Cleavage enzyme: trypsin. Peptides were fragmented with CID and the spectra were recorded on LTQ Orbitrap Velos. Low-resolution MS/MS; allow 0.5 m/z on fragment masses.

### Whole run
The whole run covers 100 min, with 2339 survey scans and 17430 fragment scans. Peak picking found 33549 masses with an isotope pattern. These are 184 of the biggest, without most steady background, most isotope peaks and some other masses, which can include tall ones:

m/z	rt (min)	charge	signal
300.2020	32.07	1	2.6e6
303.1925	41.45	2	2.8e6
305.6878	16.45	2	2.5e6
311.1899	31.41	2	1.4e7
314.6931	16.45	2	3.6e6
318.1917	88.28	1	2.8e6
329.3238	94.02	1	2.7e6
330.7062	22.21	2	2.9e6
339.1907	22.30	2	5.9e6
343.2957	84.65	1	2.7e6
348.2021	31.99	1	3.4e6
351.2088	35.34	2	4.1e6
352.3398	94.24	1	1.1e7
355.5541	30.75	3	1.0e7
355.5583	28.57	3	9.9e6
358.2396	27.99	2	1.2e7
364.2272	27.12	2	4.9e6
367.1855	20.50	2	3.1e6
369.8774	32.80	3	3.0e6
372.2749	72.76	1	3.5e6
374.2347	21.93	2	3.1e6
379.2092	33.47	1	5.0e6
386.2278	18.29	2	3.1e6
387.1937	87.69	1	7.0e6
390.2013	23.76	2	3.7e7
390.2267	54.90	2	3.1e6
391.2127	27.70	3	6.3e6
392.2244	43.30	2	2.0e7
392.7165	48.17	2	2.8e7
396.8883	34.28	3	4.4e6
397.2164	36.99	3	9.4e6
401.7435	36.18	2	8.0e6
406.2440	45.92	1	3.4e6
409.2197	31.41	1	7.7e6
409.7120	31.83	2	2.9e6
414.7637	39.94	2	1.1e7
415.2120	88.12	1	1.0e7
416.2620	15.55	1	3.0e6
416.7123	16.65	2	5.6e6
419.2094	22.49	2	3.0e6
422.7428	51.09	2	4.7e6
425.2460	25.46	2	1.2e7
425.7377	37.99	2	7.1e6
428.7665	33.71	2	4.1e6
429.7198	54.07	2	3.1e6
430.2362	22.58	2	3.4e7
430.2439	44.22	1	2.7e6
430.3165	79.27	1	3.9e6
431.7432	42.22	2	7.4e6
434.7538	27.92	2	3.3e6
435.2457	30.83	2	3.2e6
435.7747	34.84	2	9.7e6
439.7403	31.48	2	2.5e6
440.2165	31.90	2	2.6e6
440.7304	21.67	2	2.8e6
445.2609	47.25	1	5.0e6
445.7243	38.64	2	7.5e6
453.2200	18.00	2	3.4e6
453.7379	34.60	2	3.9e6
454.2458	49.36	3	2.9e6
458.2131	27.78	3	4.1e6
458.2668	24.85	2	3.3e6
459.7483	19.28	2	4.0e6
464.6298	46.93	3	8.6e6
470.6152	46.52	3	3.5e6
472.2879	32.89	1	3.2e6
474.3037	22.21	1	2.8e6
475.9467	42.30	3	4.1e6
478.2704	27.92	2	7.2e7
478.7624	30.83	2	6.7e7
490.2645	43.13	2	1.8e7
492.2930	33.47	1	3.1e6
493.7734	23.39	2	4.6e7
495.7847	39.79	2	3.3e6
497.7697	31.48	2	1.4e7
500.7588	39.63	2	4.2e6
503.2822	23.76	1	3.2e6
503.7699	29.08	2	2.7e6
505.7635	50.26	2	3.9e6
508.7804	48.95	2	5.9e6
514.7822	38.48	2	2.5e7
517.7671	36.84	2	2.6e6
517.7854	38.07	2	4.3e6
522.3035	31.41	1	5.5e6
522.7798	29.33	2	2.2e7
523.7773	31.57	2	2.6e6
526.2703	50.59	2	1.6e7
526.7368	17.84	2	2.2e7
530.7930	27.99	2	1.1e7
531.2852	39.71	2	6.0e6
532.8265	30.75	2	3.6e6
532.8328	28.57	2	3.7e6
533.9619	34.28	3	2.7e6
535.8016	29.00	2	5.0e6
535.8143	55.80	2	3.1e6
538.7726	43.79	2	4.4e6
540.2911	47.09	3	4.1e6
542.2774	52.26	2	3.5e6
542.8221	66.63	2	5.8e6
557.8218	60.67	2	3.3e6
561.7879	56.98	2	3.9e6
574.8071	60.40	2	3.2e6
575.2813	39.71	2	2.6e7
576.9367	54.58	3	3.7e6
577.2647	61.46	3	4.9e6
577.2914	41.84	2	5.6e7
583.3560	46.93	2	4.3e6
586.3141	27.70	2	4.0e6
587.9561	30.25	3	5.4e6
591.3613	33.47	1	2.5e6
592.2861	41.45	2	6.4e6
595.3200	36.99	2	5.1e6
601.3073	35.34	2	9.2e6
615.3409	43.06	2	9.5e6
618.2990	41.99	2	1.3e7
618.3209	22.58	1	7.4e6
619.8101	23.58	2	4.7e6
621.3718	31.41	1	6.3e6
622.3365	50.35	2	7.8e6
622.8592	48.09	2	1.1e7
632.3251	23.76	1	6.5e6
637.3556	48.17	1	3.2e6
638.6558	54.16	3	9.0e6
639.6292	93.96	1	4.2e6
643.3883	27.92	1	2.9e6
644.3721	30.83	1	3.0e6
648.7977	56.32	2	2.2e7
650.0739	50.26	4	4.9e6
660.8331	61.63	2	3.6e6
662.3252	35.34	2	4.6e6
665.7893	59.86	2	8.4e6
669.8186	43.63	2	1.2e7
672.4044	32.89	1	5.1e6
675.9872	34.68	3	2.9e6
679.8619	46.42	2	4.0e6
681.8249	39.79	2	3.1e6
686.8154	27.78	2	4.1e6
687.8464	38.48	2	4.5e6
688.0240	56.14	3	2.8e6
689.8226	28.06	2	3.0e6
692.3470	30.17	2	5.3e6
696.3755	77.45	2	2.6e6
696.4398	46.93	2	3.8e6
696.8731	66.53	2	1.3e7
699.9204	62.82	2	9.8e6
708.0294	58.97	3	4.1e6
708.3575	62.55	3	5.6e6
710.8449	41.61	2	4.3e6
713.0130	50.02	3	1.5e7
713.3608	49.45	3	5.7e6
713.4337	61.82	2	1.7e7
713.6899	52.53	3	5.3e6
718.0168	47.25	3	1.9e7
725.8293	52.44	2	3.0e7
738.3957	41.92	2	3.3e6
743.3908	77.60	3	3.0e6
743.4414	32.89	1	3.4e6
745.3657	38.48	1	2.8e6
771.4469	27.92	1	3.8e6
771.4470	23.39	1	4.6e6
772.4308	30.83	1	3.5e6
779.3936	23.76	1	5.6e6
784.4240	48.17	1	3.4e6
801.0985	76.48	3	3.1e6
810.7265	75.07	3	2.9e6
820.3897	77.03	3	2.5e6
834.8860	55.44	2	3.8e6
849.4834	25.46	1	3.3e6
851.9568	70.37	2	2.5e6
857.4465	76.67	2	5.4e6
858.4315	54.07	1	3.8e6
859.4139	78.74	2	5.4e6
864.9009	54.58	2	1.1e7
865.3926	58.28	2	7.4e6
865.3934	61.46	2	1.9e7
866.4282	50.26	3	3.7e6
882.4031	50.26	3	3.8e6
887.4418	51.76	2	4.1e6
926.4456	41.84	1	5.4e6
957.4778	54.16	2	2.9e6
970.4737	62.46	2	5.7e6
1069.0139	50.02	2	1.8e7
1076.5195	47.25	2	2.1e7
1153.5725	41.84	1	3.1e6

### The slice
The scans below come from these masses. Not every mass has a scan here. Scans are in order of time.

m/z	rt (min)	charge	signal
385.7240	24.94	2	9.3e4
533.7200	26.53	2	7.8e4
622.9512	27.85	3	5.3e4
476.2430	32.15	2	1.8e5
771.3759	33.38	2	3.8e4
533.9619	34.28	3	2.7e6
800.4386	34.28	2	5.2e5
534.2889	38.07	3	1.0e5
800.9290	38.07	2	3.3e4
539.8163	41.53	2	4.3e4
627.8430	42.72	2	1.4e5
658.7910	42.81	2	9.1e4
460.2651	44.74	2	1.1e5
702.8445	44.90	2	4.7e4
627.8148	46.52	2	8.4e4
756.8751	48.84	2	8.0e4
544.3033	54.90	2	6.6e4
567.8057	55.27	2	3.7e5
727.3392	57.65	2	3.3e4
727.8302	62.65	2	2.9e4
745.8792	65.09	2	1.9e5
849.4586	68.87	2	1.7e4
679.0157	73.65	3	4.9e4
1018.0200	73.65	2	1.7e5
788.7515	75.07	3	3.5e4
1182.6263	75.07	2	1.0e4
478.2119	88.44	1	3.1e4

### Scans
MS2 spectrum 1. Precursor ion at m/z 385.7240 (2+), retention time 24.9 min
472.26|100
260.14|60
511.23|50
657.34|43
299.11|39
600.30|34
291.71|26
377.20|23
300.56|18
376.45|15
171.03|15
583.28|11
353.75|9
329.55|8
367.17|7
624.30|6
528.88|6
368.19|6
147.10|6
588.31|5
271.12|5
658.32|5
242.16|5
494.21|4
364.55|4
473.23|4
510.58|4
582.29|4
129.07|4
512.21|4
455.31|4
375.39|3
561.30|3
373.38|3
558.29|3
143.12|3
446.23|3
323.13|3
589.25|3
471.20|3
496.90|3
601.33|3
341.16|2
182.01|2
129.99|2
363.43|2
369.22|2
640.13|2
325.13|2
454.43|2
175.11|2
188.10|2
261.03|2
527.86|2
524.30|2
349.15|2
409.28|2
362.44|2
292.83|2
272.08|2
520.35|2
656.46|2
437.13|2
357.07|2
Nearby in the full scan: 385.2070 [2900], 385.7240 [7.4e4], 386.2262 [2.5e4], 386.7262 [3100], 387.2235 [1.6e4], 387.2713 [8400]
Putative peptide: LGQPDIK, probability 0.95
Peak annotations: y1-H2O 129.07, a2 143.12, y1 147.10, b2 171.03, y2-H2O 242.16, y2 260.14, a3 271.12, y5-H2O²⁺ 291.71, b3 299.11, y5²⁺ 300.56, prec-H2O²⁺ 376.45, y4 472.26, y4+i 473.23, b5-NH3 494.21, b5 511.23, b5+i 512.21, y5-H2O 582.29, y5-NH3 583.28, y5 600.30, y5+i 601.33, b6 624.30, y6 657.34, y6+i 658.32

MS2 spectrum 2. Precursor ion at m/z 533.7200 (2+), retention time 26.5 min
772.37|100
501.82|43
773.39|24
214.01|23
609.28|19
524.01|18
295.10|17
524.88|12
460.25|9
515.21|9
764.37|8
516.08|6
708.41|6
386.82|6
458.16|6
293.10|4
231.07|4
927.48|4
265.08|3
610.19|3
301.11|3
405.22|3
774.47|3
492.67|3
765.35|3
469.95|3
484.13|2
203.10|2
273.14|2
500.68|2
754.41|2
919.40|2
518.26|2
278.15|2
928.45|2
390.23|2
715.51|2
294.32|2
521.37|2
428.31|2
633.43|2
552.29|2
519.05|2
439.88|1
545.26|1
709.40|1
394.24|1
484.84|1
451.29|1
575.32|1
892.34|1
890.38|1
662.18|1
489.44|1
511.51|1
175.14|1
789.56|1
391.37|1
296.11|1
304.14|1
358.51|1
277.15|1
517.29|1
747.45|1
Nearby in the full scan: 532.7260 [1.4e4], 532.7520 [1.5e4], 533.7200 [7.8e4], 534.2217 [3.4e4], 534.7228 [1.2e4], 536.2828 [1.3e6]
Putative peptide: FM[Oxidation]YGM[Oxidation]TER, probability 0.99
Peak annotations: b2 295.10, y6²⁺ 386.82, y3 405.22, b3 458.16, y7²⁺ 460.25, b4 515.21, y5 609.28, y5+i 610.19, y6-H2O 754.41, y6 772.37, y6+i 773.39, y7 919.40

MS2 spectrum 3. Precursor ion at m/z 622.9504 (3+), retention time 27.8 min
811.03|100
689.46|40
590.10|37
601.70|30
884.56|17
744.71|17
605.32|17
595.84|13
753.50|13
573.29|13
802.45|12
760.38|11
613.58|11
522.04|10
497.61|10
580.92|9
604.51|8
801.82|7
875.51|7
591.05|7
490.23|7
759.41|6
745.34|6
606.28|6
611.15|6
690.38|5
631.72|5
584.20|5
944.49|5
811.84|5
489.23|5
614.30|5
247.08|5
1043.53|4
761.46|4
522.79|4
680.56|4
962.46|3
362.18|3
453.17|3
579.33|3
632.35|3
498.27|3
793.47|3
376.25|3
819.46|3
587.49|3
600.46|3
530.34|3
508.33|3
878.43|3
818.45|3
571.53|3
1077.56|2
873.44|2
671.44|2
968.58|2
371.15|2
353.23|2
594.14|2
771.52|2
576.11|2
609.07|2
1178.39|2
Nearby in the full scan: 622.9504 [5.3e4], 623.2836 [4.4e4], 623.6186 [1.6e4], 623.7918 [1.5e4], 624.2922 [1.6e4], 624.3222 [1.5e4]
Putative peptide: VM[Oxidation]DQN[Deamidated]GKDSGEVTLNDK, probability 0.95
Peak annotations: b2 247.08, b3 362.18, y3 376.25, b8²⁺ 453.17, y4 489.23, b4 490.23, y5-NH3 573.29, b11-H2O²⁺ 580.92, b11²⁺ or y16³⁺ 590.10, b5 605.32, b5+i 606.28, y6-H2O 671.44, y6 689.46, y6+i 690.38, y14²⁺ 753.50, y15²⁺ 811.03, y7 818.45, y8 875.51, y16²⁺ 884.56, y9-H2O 944.49, y9 962.46, y10 1077.56

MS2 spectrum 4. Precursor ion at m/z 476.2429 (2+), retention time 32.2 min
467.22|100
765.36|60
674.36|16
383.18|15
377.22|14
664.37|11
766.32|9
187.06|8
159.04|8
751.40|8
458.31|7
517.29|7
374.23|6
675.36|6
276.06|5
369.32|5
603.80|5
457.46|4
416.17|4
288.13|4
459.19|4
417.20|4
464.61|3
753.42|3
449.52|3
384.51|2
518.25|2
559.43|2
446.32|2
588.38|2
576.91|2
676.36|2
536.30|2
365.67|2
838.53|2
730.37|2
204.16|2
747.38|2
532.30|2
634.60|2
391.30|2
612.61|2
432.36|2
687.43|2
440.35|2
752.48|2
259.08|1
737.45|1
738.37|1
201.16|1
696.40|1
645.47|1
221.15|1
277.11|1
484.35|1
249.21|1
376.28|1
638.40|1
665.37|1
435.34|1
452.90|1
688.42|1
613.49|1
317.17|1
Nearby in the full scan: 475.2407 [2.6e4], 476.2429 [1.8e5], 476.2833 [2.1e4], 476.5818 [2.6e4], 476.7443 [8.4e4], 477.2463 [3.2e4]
Putative peptide: unidentified

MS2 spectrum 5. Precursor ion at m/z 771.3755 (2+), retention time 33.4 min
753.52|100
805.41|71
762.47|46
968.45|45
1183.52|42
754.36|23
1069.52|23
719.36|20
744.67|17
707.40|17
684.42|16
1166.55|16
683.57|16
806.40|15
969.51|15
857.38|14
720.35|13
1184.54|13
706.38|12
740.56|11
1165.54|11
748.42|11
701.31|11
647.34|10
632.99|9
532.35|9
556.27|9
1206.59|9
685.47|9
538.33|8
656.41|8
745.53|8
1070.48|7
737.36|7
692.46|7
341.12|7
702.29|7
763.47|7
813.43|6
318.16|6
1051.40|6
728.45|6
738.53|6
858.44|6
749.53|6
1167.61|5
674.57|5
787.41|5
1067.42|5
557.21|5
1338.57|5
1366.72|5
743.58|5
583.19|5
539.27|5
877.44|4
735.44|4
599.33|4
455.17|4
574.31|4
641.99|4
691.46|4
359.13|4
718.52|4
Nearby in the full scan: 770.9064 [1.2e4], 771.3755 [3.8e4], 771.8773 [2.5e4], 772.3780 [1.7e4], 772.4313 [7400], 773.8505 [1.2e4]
Putative peptide: GTTVNTYGTDTINGK, probability 0.99
Peak annotations: y3 318.16, b4-H2O 341.12, b4 359.13, b5-H2O 455.17, y5 532.35, b6-H2O 556.27, b6 574.31, y12-H2O²⁺ 632.99, y12²⁺ 641.99, y6 647.34, y13-H2O²⁺ 683.57, y13²⁺ 692.46, b7-H2O 719.36, b7 737.36, y7 748.42, y7+i 749.53, prec-H2O²⁺ 762.47, y8-H2O 787.41, y8 805.41, y8+i 806.40, b9-H2O 877.44, y9 968.45, y9+i 969.51, y10 1069.52, y10+i 1070.48, y11-H2O 1165.54, y11-NH3 1166.55, y11-NH3+i 1167.61, y11 1183.52, y11+i 1184.54, b12-H2O 1206.59, b13 1338.57, y13-NH3 1366.72

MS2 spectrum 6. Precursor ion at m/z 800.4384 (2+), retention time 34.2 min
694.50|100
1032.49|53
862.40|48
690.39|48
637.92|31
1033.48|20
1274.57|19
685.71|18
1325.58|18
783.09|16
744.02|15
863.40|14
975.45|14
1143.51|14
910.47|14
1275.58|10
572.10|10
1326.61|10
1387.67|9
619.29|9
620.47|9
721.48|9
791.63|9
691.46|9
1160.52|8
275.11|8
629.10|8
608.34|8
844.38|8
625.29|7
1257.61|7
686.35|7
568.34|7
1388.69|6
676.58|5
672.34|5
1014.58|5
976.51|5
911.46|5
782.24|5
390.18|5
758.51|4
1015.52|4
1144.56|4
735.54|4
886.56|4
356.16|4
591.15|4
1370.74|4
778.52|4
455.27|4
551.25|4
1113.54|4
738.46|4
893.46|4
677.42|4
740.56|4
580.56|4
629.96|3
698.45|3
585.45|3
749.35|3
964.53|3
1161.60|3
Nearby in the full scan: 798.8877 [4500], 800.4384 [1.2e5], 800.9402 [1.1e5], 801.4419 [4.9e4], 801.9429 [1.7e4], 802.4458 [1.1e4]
Putative peptide: IVINQGLGDATQDKK, probability 0.99
Peak annotations: y2 275.11, y3 390.18, b5-NH3 551.25, b5 568.34, b6-NH3 608.34, y5 619.29, b6 625.29, y12²⁺ 637.92, y6-H2O 672.34, y6 690.39, y6+i 691.46, y13²⁺ 694.50, b7 738.46, y14²⁺ 744.02, b8-NH3 778.52, prec-H2O²⁺ 791.63, y8-H2O 844.38, y8 862.40, y8+i 863.40, b9-NH3 893.46, b9 910.47, b9+i 911.46, b10-NH3 964.53, y9 975.45, y9+i 976.51, y10-H2O 1014.58, y10 1032.49, y10+i 1033.48, y11-NH3 1143.51, y11-NH3+i 1144.56, y11 1160.52, y11+i 1161.60, y12-NH3 1257.61, y12 1274.57, y12+i 1275.58, b13 1325.58, b13+i 1326.61, y13 1387.67, y13+i 1388.69

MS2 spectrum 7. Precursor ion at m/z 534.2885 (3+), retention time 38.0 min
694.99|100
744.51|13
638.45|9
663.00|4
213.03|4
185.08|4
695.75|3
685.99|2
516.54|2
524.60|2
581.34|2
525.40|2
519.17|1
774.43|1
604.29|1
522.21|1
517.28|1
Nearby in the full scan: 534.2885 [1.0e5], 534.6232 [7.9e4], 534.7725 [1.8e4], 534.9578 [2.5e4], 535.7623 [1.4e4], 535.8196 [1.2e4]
Putative peptide: IVINQGLGDATQ[Deamidated]DKK, probability 0.70 / IVINQ[Deamidated]GLGDATQDKK, probability 0.10
Peak annotations (top candidate): a2 185.08, b2 213.03, y12²⁺ 638.45, y13-H2O²⁺ 685.99, y13²⁺ 694.99, y14²⁺ 744.51

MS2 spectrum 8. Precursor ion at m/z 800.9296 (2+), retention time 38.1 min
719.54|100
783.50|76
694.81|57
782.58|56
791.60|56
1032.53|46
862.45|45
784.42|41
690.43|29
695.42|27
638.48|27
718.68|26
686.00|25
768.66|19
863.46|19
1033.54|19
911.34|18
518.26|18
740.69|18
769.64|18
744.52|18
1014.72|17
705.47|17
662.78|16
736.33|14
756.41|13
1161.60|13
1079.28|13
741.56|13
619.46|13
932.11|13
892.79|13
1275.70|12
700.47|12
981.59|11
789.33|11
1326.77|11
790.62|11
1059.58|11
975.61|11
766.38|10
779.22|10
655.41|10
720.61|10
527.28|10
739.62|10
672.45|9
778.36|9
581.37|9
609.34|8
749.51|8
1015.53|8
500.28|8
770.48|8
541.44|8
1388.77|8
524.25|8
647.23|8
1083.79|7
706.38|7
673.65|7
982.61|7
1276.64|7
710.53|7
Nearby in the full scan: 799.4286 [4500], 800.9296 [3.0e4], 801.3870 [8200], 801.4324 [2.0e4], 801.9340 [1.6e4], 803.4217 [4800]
Relative to scan 6, the neutral mass is about 0.98 Da heavier. The peaks in common include that scan's y5, y6, y8, y9, y10, y13²⁺ and y14²⁺.
Putative peptide: IVINQ[Deamidated]GLGDATQDKK, probability 0.98
Peak annotations: y4-H2O 500.28, y4 518.26, y11²⁺ 581.37, b6-NH3 609.34, y5 619.46, y12²⁺ 638.48, y6 690.43, y13²⁺ 694.81, y14²⁺ 744.52, b8-H2O 778.36, prec-H2O²⁺ 791.60, y8 862.45, y8+i 863.46, b9 911.34, y9 975.61, y10 1032.53, y10+i 1033.54, y11 1161.60, y12 1275.70, y12+i 1276.64, b13 1326.77, y13 1388.77

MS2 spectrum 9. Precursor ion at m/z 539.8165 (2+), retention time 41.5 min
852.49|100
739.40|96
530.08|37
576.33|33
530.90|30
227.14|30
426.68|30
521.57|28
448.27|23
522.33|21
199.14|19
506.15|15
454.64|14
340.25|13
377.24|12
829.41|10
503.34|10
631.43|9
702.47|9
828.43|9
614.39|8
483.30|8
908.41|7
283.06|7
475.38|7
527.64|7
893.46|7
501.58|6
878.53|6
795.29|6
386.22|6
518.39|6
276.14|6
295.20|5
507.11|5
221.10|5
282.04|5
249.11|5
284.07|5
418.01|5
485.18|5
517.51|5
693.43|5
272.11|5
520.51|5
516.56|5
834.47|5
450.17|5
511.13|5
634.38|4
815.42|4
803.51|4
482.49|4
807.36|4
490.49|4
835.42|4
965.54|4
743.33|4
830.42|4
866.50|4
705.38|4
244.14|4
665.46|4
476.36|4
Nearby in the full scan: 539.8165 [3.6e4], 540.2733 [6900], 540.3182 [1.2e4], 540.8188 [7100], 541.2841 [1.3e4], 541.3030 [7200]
Putative peptide: LLIYQATTR, probability 0.99
Peak annotations: a2 199.14, b2 227.14, y2 276.14, b3 340.25, y3 377.24, y7²⁺ 426.68, y4 448.27, a4 475.38, y8²⁺ 483.30, b4 503.34, y5 576.33, b5-NH3 614.39, b5 631.43, b6 702.47, y6 739.40, b7 803.51, y7-H2O 834.47, y7 852.49, y8 965.54

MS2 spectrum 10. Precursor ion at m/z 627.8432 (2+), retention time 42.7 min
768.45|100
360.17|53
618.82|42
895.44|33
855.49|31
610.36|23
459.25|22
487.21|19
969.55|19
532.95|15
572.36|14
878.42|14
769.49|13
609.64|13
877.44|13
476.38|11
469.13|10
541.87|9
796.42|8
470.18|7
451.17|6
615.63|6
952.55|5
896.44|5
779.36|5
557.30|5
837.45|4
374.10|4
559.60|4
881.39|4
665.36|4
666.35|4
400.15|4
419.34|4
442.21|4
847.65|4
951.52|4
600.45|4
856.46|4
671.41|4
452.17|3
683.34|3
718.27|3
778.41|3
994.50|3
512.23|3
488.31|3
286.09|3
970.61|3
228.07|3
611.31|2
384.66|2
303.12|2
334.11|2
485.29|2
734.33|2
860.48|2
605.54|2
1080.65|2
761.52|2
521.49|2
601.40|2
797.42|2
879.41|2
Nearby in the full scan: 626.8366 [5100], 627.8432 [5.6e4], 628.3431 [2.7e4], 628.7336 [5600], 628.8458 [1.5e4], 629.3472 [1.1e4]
Putative peptide: GDINSPVLVGGAR, probability 0.99
Peak annotations: y2-H2O 228.07, b3 286.09, y3 303.12, y4 360.17, b4 400.15, y5-NH3 442.21, y5 459.25, b5-H2O 469.13, y10-H2O²⁺ 476.38, y10²⁺ 485.29, b5 487.21, b5+i 488.31, y11-H2O²⁺ 532.95, y11²⁺ 541.87, y6 572.36, prec-H2O²⁺ 618.82, b7-H2O 665.36, y7 671.41, b7 683.34, y8 768.45, y8+i 769.49, b8-H2O 778.41, b8-NH3 779.36, b8 796.42, b8+i 797.42, y9-H2O 837.45, y9 855.49, y9+i 856.46, b9-H2O 877.44, b9-NH3 878.42, b9-NH3+i 879.41, b9 895.44, b9+i 896.44, y10-H2O 951.52, y10 969.55, y10+i 970.61, b12 1080.65

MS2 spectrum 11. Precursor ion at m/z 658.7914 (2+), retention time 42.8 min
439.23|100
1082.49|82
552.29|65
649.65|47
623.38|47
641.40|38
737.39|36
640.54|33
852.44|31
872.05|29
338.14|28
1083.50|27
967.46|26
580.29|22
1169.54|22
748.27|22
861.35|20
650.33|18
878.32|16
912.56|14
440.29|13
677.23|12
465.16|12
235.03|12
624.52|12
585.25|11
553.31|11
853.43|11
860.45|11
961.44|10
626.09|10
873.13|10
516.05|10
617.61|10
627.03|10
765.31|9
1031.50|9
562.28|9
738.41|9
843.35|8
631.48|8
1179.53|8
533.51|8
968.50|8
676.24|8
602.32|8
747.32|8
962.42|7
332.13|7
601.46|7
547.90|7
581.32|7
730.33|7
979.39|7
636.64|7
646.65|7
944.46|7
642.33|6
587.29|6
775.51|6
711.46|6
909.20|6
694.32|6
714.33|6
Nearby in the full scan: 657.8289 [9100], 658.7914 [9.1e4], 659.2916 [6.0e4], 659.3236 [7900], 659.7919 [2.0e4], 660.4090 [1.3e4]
Putative peptide: FSDDDNALTYR, probability 0.99
Peak annotations: b2 235.03, b3-H2O 332.13, y2 338.14, y3 439.23, y3+i 440.29, b4 465.16, y4 552.29, y4+i 553.31, b5 580.29, b5+i 581.32, y10²⁺ 585.25, y5 623.38, y5+i 624.52, prec-H2O²⁺ 649.65, b6-H2O 676.24, b6-NH3 677.23, b6 694.32, y6 737.39, y6+i 738.41, b7-H2O 747.32, b7-NH3 748.27, b7 765.31, y7 852.44, y7+i 853.43, b8-NH3 861.35, b8 878.32, b9-H2O 961.44, y8 967.46, y8+i 968.50, b9 979.39, y9 1082.49, y9+i 1083.50, y10 1169.54

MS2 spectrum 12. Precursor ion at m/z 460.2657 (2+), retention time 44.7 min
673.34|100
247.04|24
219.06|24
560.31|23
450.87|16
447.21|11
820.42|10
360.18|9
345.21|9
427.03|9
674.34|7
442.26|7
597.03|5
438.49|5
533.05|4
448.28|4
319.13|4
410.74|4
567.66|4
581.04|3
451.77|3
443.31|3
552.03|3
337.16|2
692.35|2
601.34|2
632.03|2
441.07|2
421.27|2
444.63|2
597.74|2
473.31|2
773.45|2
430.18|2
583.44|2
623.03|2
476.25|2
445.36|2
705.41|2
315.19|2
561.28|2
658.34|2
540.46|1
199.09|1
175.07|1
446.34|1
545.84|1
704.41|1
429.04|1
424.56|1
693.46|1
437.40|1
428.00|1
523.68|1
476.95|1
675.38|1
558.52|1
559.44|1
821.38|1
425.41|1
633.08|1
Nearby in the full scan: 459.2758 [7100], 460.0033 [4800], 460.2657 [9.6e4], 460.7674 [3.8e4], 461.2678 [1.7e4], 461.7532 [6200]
Putative peptide: VFLIQGDK, probability 0.95
Peak annotations: a2 219.06, b2 247.04, y3 319.13, y6²⁺ 337.16, b3 360.18, y7²⁺ 410.74, y4 447.21, y4+i 448.28, b4 473.31, y5 560.31, y5+i 561.28, b5 601.34, y6 673.34, y6+i 674.34, y7 820.42, y7+i 821.38

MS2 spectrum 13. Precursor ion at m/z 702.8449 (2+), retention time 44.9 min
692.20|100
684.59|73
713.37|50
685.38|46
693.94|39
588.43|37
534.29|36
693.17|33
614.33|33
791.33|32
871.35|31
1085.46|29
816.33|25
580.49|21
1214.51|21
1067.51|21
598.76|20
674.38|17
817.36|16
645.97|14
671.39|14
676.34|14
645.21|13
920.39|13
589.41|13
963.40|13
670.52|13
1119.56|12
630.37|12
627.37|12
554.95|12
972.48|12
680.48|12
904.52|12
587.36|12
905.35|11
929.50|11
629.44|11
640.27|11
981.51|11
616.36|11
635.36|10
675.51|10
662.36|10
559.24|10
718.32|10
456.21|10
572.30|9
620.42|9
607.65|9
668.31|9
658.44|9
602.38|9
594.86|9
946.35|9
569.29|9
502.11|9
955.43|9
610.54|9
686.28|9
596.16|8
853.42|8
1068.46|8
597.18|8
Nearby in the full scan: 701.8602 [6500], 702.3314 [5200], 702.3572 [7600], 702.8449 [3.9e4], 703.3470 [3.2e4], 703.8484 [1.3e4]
Putative peptide: VVTGQEVGTTIEGD, probability 0.98
Peak annotations: y5 534.29, b6-H2O 596.16, b6 614.33, y6 635.36, y7 692.20, y7+i 693.17, prec-H2O²⁺ 693.94, b7 713.37, y8 791.33, b9-H2O 853.42, b9 871.35, y9 920.39, b10-NH3 955.43, b10 972.48, b11-H2O 1067.51, b11-H2O+i 1068.46, b11 1085.46, b12 1214.51

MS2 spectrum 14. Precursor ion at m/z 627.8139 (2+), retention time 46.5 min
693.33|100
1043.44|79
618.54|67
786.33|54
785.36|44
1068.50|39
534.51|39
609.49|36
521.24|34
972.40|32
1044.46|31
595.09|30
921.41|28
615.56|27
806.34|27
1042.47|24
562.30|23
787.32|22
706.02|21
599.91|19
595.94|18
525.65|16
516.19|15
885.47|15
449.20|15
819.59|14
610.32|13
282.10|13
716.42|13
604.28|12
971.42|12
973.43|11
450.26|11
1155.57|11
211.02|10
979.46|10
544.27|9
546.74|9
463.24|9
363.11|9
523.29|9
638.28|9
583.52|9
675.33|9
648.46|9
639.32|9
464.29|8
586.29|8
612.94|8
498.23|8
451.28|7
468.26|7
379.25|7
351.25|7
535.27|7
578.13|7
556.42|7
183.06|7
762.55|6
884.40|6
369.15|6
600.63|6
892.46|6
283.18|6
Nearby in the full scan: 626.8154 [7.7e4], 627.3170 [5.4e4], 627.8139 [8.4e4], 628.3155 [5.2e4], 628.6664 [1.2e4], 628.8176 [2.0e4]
Putative peptide: VSFDIATGTSEK, probability 0.99
Peak annotations: y3 363.11, b4 449.20, y5 521.24, b5-H2O 544.27, b5 562.30, y11²⁺ 578.13, y6-H2O 604.28, prec-H2O²⁺ 618.54, y7-H2O 675.33, y7 693.33, b7-H2O 716.42, y8 806.34, b9 892.46, y9 921.41, b10 979.46, y10 1068.50, y11 1155.57

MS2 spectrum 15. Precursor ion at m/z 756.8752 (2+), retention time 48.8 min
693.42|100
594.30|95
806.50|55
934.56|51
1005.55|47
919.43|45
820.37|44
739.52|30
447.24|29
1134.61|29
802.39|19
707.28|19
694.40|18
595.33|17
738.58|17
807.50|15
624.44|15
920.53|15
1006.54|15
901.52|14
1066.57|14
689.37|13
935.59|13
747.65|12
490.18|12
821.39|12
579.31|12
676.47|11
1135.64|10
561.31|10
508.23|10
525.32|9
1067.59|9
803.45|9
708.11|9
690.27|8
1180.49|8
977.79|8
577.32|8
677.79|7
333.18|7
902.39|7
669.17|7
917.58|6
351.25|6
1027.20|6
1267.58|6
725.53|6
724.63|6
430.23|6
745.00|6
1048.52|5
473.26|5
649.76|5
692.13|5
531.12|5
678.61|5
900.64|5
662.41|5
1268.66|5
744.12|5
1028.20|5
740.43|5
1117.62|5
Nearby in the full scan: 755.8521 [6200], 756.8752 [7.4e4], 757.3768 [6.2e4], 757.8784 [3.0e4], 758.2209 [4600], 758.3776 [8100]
Putative peptide: SAGYEAQIVFNSAR, probability 0.99
Peak annotations: y3 333.18, a4 351.25, y4-NH3 430.23, y4 447.24, b5-H2O 490.18, b5 508.23, b6-H2O 561.31, y5-NH3 577.32, b6 579.31, y5 594.30, y5+i 595.33, y12²⁺ 677.79, b7-H2O 689.37, y6 693.42, y6+i 694.40, b7 707.28, b7+i 708.11, b8-H2O 802.39, b8-H2O+i 803.45, y7 806.50, y7+i 807.50, b8 820.37, b8+i 821.39, b9-H2O 901.52, y8-NH3 917.58, b9 919.43, b9+i 920.53, y8 934.56, y8+i 935.59, y9 1005.55, y9+i 1006.54, b10-H2O 1048.52, b10 1066.57, b10+i 1067.59, y10-NH3 1117.62, y10 1134.61, y10+i 1135.64, b11 1180.49, b12 1267.58, b12+i 1268.66

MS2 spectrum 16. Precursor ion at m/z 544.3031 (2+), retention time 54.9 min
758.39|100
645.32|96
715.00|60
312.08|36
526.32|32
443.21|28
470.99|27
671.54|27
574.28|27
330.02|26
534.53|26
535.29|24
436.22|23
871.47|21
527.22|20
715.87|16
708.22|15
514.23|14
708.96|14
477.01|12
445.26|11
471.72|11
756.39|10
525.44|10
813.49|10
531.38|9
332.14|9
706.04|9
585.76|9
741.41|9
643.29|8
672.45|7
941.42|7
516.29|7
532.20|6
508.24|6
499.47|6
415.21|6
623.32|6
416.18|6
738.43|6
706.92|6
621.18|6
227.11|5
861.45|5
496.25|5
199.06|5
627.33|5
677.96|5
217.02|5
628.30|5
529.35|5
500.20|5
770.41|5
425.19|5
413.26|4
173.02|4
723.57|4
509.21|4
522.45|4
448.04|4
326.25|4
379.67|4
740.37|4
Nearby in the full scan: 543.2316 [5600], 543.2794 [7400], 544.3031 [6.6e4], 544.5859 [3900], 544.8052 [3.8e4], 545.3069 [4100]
Putative peptide: DTIIAELGQK, probability 0.99
Peak annotations: b2-H2O 199.06, b2 217.02, b3-H2O 312.08, b3 330.02, y3 332.14, y7²⁺ 379.67, a4 415.21, b4-H2O 425.19, y8²⁺ 436.22, b4 443.21, y4 445.26, b5-H2O 496.25, b5 514.23, y5 574.28, y6-H2O 627.33, b6 643.29, y6 645.32, b7-H2O 738.43, y7-H2O 740.37, y7-NH3 741.41, b7 756.39, y7 758.39, b8 813.49, y8 871.47, b9 941.42

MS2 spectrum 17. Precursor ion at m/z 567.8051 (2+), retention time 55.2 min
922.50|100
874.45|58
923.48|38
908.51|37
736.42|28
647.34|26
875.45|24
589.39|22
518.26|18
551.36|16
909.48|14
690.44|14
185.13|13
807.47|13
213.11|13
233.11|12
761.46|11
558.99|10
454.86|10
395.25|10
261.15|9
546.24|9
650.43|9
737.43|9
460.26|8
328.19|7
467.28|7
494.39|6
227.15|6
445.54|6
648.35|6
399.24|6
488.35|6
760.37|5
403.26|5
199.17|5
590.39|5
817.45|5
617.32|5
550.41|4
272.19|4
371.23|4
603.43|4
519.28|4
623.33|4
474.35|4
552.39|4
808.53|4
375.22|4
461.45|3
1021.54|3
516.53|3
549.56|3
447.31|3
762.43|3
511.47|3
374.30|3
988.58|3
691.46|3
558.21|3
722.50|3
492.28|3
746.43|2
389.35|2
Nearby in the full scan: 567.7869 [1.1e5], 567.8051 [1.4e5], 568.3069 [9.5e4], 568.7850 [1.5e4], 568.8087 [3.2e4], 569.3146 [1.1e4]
Putative peptide: LVDAFAEELK, probability 0.99
Peak annotations: a2 185.13, b2 213.11, b3 328.19, y3 389.35, y7-H2O²⁺ 395.25, b4 399.24, y4 518.26, y4+i 519.28, b5 546.24, prec-H2O²⁺ 558.99, y5 589.39, y5+i 590.39, b6 617.32, y6 736.42, y6+i 737.43, b7 746.43, y7 807.47, y7+i 808.53, b8 875.45, y8 922.50, y8+i 923.48, b9 988.58, y9 1021.54

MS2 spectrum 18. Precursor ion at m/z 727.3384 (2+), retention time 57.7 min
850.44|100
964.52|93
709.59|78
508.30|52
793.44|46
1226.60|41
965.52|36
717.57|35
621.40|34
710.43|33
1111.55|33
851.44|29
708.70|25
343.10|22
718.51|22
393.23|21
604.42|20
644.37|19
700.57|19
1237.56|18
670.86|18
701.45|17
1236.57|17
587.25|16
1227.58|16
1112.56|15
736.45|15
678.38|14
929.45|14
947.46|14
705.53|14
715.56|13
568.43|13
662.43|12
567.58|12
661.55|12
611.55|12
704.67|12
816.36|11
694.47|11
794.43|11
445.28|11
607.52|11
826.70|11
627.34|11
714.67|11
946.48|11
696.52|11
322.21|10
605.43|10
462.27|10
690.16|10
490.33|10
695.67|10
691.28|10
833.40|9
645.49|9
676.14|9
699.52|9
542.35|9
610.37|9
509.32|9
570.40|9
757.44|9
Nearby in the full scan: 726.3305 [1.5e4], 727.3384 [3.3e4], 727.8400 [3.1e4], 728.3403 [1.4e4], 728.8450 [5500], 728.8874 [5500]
Putative peptide: LNDFNGGDIDAFR, probability 0.99
Peak annotations: y2 322.21, b3 343.10, y3 393.23, a4 462.27, b4 or y4-H2O 490.33, y4 508.30, y4+i 509.32, b5-NH3 587.25, b5 604.42, b5+i 605.43, y5 621.40, b6-NH3 644.37, b6-NH3+i 645.49, y12²⁺ 670.86, y6 736.45, y7 793.44, y7+i 794.43, b8-NH3 816.36, b8 833.40, y8 850.44, y8+i 851.44, b9-NH3 929.45, b9 946.48, y9-NH3 947.46, y9 964.52, y9+i 965.52, y10 1111.55, y10+i 1112.56, y11 1226.60, y11+i 1227.58

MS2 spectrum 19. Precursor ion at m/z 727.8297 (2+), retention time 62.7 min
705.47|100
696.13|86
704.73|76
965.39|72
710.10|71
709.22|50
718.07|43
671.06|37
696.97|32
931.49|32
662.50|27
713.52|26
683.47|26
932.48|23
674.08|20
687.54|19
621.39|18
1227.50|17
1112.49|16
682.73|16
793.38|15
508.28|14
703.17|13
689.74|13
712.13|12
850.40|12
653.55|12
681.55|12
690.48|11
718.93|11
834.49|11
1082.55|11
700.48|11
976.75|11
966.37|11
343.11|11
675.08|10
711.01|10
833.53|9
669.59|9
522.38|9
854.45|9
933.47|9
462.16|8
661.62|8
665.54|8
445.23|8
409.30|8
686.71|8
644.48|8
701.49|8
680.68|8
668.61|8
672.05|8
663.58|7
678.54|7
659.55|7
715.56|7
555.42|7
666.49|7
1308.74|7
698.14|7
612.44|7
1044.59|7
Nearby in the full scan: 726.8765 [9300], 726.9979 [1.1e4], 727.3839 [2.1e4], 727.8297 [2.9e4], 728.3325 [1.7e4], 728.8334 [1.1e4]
Against scan 18, this peptide measures about 0.98 Da heavier. Shared peaks include that scan's b3, y4, y5, y7, y8 and y12²⁺.
Putative peptide: LNDFN[Deamidated]GGDIDAFR, probability 0.99
Peak annotations: b3 343.11, a4 462.16, y4 508.28, y5 621.39, y12²⁺ 671.06, y7 793.38, y8 850.40, y9 965.39, y9+i 966.37, b10-H2O 1044.59, y10 1112.49, y11 1227.50

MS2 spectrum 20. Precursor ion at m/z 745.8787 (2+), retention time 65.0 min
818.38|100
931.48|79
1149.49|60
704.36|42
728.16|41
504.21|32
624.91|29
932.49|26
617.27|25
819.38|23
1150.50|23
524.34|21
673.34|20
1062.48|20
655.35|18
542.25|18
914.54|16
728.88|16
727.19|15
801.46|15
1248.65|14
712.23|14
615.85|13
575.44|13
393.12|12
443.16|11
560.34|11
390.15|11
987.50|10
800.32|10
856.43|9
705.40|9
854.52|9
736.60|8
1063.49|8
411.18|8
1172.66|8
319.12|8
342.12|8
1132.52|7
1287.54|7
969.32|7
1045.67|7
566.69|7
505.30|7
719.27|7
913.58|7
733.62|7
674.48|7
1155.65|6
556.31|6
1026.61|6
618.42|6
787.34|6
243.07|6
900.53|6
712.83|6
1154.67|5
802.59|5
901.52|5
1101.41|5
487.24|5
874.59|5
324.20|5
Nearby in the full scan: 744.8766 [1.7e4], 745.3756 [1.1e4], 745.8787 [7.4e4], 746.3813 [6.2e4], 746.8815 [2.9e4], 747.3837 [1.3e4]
Putative peptide: ELVSMLNSLNADGK, probability 0.99
Peak annotations: b2 243.07, y3 319.12, b3-H2O 324.20, b3 342.12, y4 390.15, b4-H2O 411.18, y5-NH3 487.24, y5 504.21, y5+i 505.30, b5-H2O 542.25, b5 560.34, y11²⁺ 575.44, y12-H2O²⁺ 615.85, y6 617.27, y6+i 618.42, y12²⁺ 624.91, b6-H2O 655.35, b6 673.34, b6+i 674.48, y7 704.36, y7+i 705.40, b7 787.34, y8-H2O 800.32, y8 818.38, y8+i 819.38, b8-H2O 856.43, b8 874.59, y9-H2O 913.58, y9 931.48, y9+i 932.49, b9 987.50, y10 1062.48, y10+i 1063.49, b10 1101.41, y11-NH3 1132.52, y11 1149.49, y11+i 1150.50, b11-H2O 1154.67, b11-NH3 1155.65, b11 1172.66, y12 1248.65, b12 1287.54

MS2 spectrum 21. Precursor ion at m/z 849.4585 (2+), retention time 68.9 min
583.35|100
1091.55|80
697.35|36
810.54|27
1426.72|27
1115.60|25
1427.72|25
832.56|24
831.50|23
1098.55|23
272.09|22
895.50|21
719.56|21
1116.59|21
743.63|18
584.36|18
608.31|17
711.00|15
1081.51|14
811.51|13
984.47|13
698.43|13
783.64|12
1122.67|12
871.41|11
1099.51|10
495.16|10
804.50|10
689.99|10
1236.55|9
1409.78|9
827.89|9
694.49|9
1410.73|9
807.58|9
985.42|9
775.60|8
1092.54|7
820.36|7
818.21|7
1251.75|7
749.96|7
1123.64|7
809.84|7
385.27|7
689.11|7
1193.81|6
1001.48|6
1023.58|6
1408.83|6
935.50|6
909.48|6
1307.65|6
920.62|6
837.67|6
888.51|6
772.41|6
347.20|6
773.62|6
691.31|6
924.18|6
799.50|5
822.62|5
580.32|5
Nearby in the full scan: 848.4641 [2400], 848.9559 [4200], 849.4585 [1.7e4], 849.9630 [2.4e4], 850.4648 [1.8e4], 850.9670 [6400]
Putative peptide: FLWNNNVLNPTLPR, probability 0.99
Peak annotations: y2 272.09, y3 385.27, y5 583.35, y5+i 584.36, y6 697.35, y6+i 698.43, y12²⁺ 719.56, b6-NH3 772.41, y7 810.54, y7+i 811.51, b7-NH3 871.41, b7 888.51, y8 909.48, b8-NH3 984.47, b8-NH3+i 985.42, b8 1001.48, y9 1023.58, b9-NH3 1098.55, b9-NH3+i 1099.51, b9 1115.60, b9+i 1116.59, y11 1251.75, b12-H2O 1408.83, b12-NH3 1409.78, b12-NH3+i 1410.73, b12 1426.72, b12+i 1427.72

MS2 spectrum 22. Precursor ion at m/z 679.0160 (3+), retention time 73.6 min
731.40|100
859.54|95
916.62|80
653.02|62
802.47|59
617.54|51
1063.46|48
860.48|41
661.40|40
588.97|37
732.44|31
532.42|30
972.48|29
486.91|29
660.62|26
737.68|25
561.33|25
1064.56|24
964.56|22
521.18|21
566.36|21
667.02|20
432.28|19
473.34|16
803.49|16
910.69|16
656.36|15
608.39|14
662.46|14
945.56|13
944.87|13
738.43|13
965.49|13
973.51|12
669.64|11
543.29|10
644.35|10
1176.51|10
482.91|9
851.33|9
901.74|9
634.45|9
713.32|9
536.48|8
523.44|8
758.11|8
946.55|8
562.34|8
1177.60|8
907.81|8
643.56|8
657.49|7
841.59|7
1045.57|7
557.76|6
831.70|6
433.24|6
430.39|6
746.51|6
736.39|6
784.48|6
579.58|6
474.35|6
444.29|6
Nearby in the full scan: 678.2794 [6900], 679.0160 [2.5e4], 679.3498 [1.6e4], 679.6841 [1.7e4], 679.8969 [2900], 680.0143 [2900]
Putative peptide: SQSAFSEGGLVIGAGLEDLGK, probability 0.99
Peak annotations: y9²⁺ 430.39, y4 432.28, y4+i 433.24, b10²⁺ 482.91, y10²⁺ 486.91, b5 521.18, b11-H2O²⁺ 523.44, b11²⁺ 532.42, y11²⁺ 536.48, y5-H2O 543.29, y5 561.33, y5+i 562.34, b12²⁺ 588.97, b6 608.39, b13²⁺ 617.54, b14²⁺ 653.02, y6-H2O 656.36, y6-H2O+i 657.49, y7-H2O 713.32, y7 731.40, y7+i 732.44, y16²⁺ 758.11, y8-H2O 784.48, y8 802.47, y8+i 803.49, y17²⁺ 831.70, y9-H2O 841.59, b9 851.33, y9 859.54, y9+i 860.48, y19²⁺ 910.69, b19²⁺ 916.62, b20²⁺ 944.87, b10 964.56, b10+i 965.49, y10 972.48, y10+i 973.51, b11-H2O 1045.57, b11 1063.46, b11+i 1064.56, b12 1176.51, b12+i 1177.60

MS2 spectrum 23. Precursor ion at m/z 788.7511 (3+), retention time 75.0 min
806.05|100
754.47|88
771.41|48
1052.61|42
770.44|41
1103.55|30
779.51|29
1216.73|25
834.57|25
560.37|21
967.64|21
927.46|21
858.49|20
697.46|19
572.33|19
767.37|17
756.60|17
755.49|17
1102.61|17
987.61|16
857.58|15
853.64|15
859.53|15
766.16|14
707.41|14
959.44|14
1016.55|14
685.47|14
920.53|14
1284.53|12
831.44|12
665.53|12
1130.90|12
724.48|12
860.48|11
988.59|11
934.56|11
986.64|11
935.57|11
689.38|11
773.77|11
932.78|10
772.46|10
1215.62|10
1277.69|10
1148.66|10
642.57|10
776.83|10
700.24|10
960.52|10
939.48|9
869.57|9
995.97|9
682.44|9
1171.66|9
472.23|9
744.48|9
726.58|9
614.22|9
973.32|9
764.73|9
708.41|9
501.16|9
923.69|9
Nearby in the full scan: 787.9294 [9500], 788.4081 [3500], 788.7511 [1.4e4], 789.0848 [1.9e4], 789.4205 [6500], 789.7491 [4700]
Putative peptide: SQGEVTNDQPDILNVGPLLINK, probability 0.90
Peak annotations: b5 501.16, y6 697.46, y7 754.47, y7+i 755.49, b14²⁺ 756.60, b15²⁺ 806.05, b8 831.44, b16²⁺ 834.57, y8 853.64, y17²⁺ 932.78, b18²⁺ 939.48, b9 959.44, b9+i 960.52, y9 967.64, b19²⁺ 995.97, b20²⁺ 1052.61, b12 1284.53

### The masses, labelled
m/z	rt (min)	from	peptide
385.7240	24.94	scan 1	LGQPDIK
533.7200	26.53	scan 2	FM[Oxidation]YGM[Oxidation]TER
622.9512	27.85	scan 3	VM[Oxidation]DQN[Deamidated]GKDSGEVTLNDK
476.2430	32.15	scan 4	unknown
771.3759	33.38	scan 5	GTTVNTYGTDTINGK
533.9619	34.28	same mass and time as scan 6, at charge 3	IVINQGLGDATQDKK
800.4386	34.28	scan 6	IVINQGLGDATQDKK
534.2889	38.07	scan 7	IVINQGLGDATQ[Deamidated]DKK (uncertain)
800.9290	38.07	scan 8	IVINQ[Deamidated]GLGDATQDKK
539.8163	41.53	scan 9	LLIYQATTR
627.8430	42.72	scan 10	GDINSPVLVGGAR
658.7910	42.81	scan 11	FSDDDNALTYR
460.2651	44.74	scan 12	VFLIQGDK
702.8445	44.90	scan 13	VVTGQEVGTTIEGD
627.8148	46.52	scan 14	VSFDIATGTSEK
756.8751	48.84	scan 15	SAGYEAQIVFNSAR
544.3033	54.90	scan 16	DTIIAELGQK
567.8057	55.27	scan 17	LVDAFAEELK
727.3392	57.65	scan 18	LNDFNGGDIDAFR
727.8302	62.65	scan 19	LNDFN[Deamidated]GGDIDAFR
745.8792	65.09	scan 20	ELVSMLNSLNADGK
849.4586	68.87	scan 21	FLWNNNVLNPTLPR
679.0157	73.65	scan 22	SQSAFSEGGLVIGAGLEDLGK
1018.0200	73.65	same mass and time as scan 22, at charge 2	SQSAFSEGGLVIGAGLEDLGK
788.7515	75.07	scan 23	SQGEVTNDQPDILNVGPLLINK
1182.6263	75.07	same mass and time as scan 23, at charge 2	SQGEVTNDQPDILNVGPLLINK
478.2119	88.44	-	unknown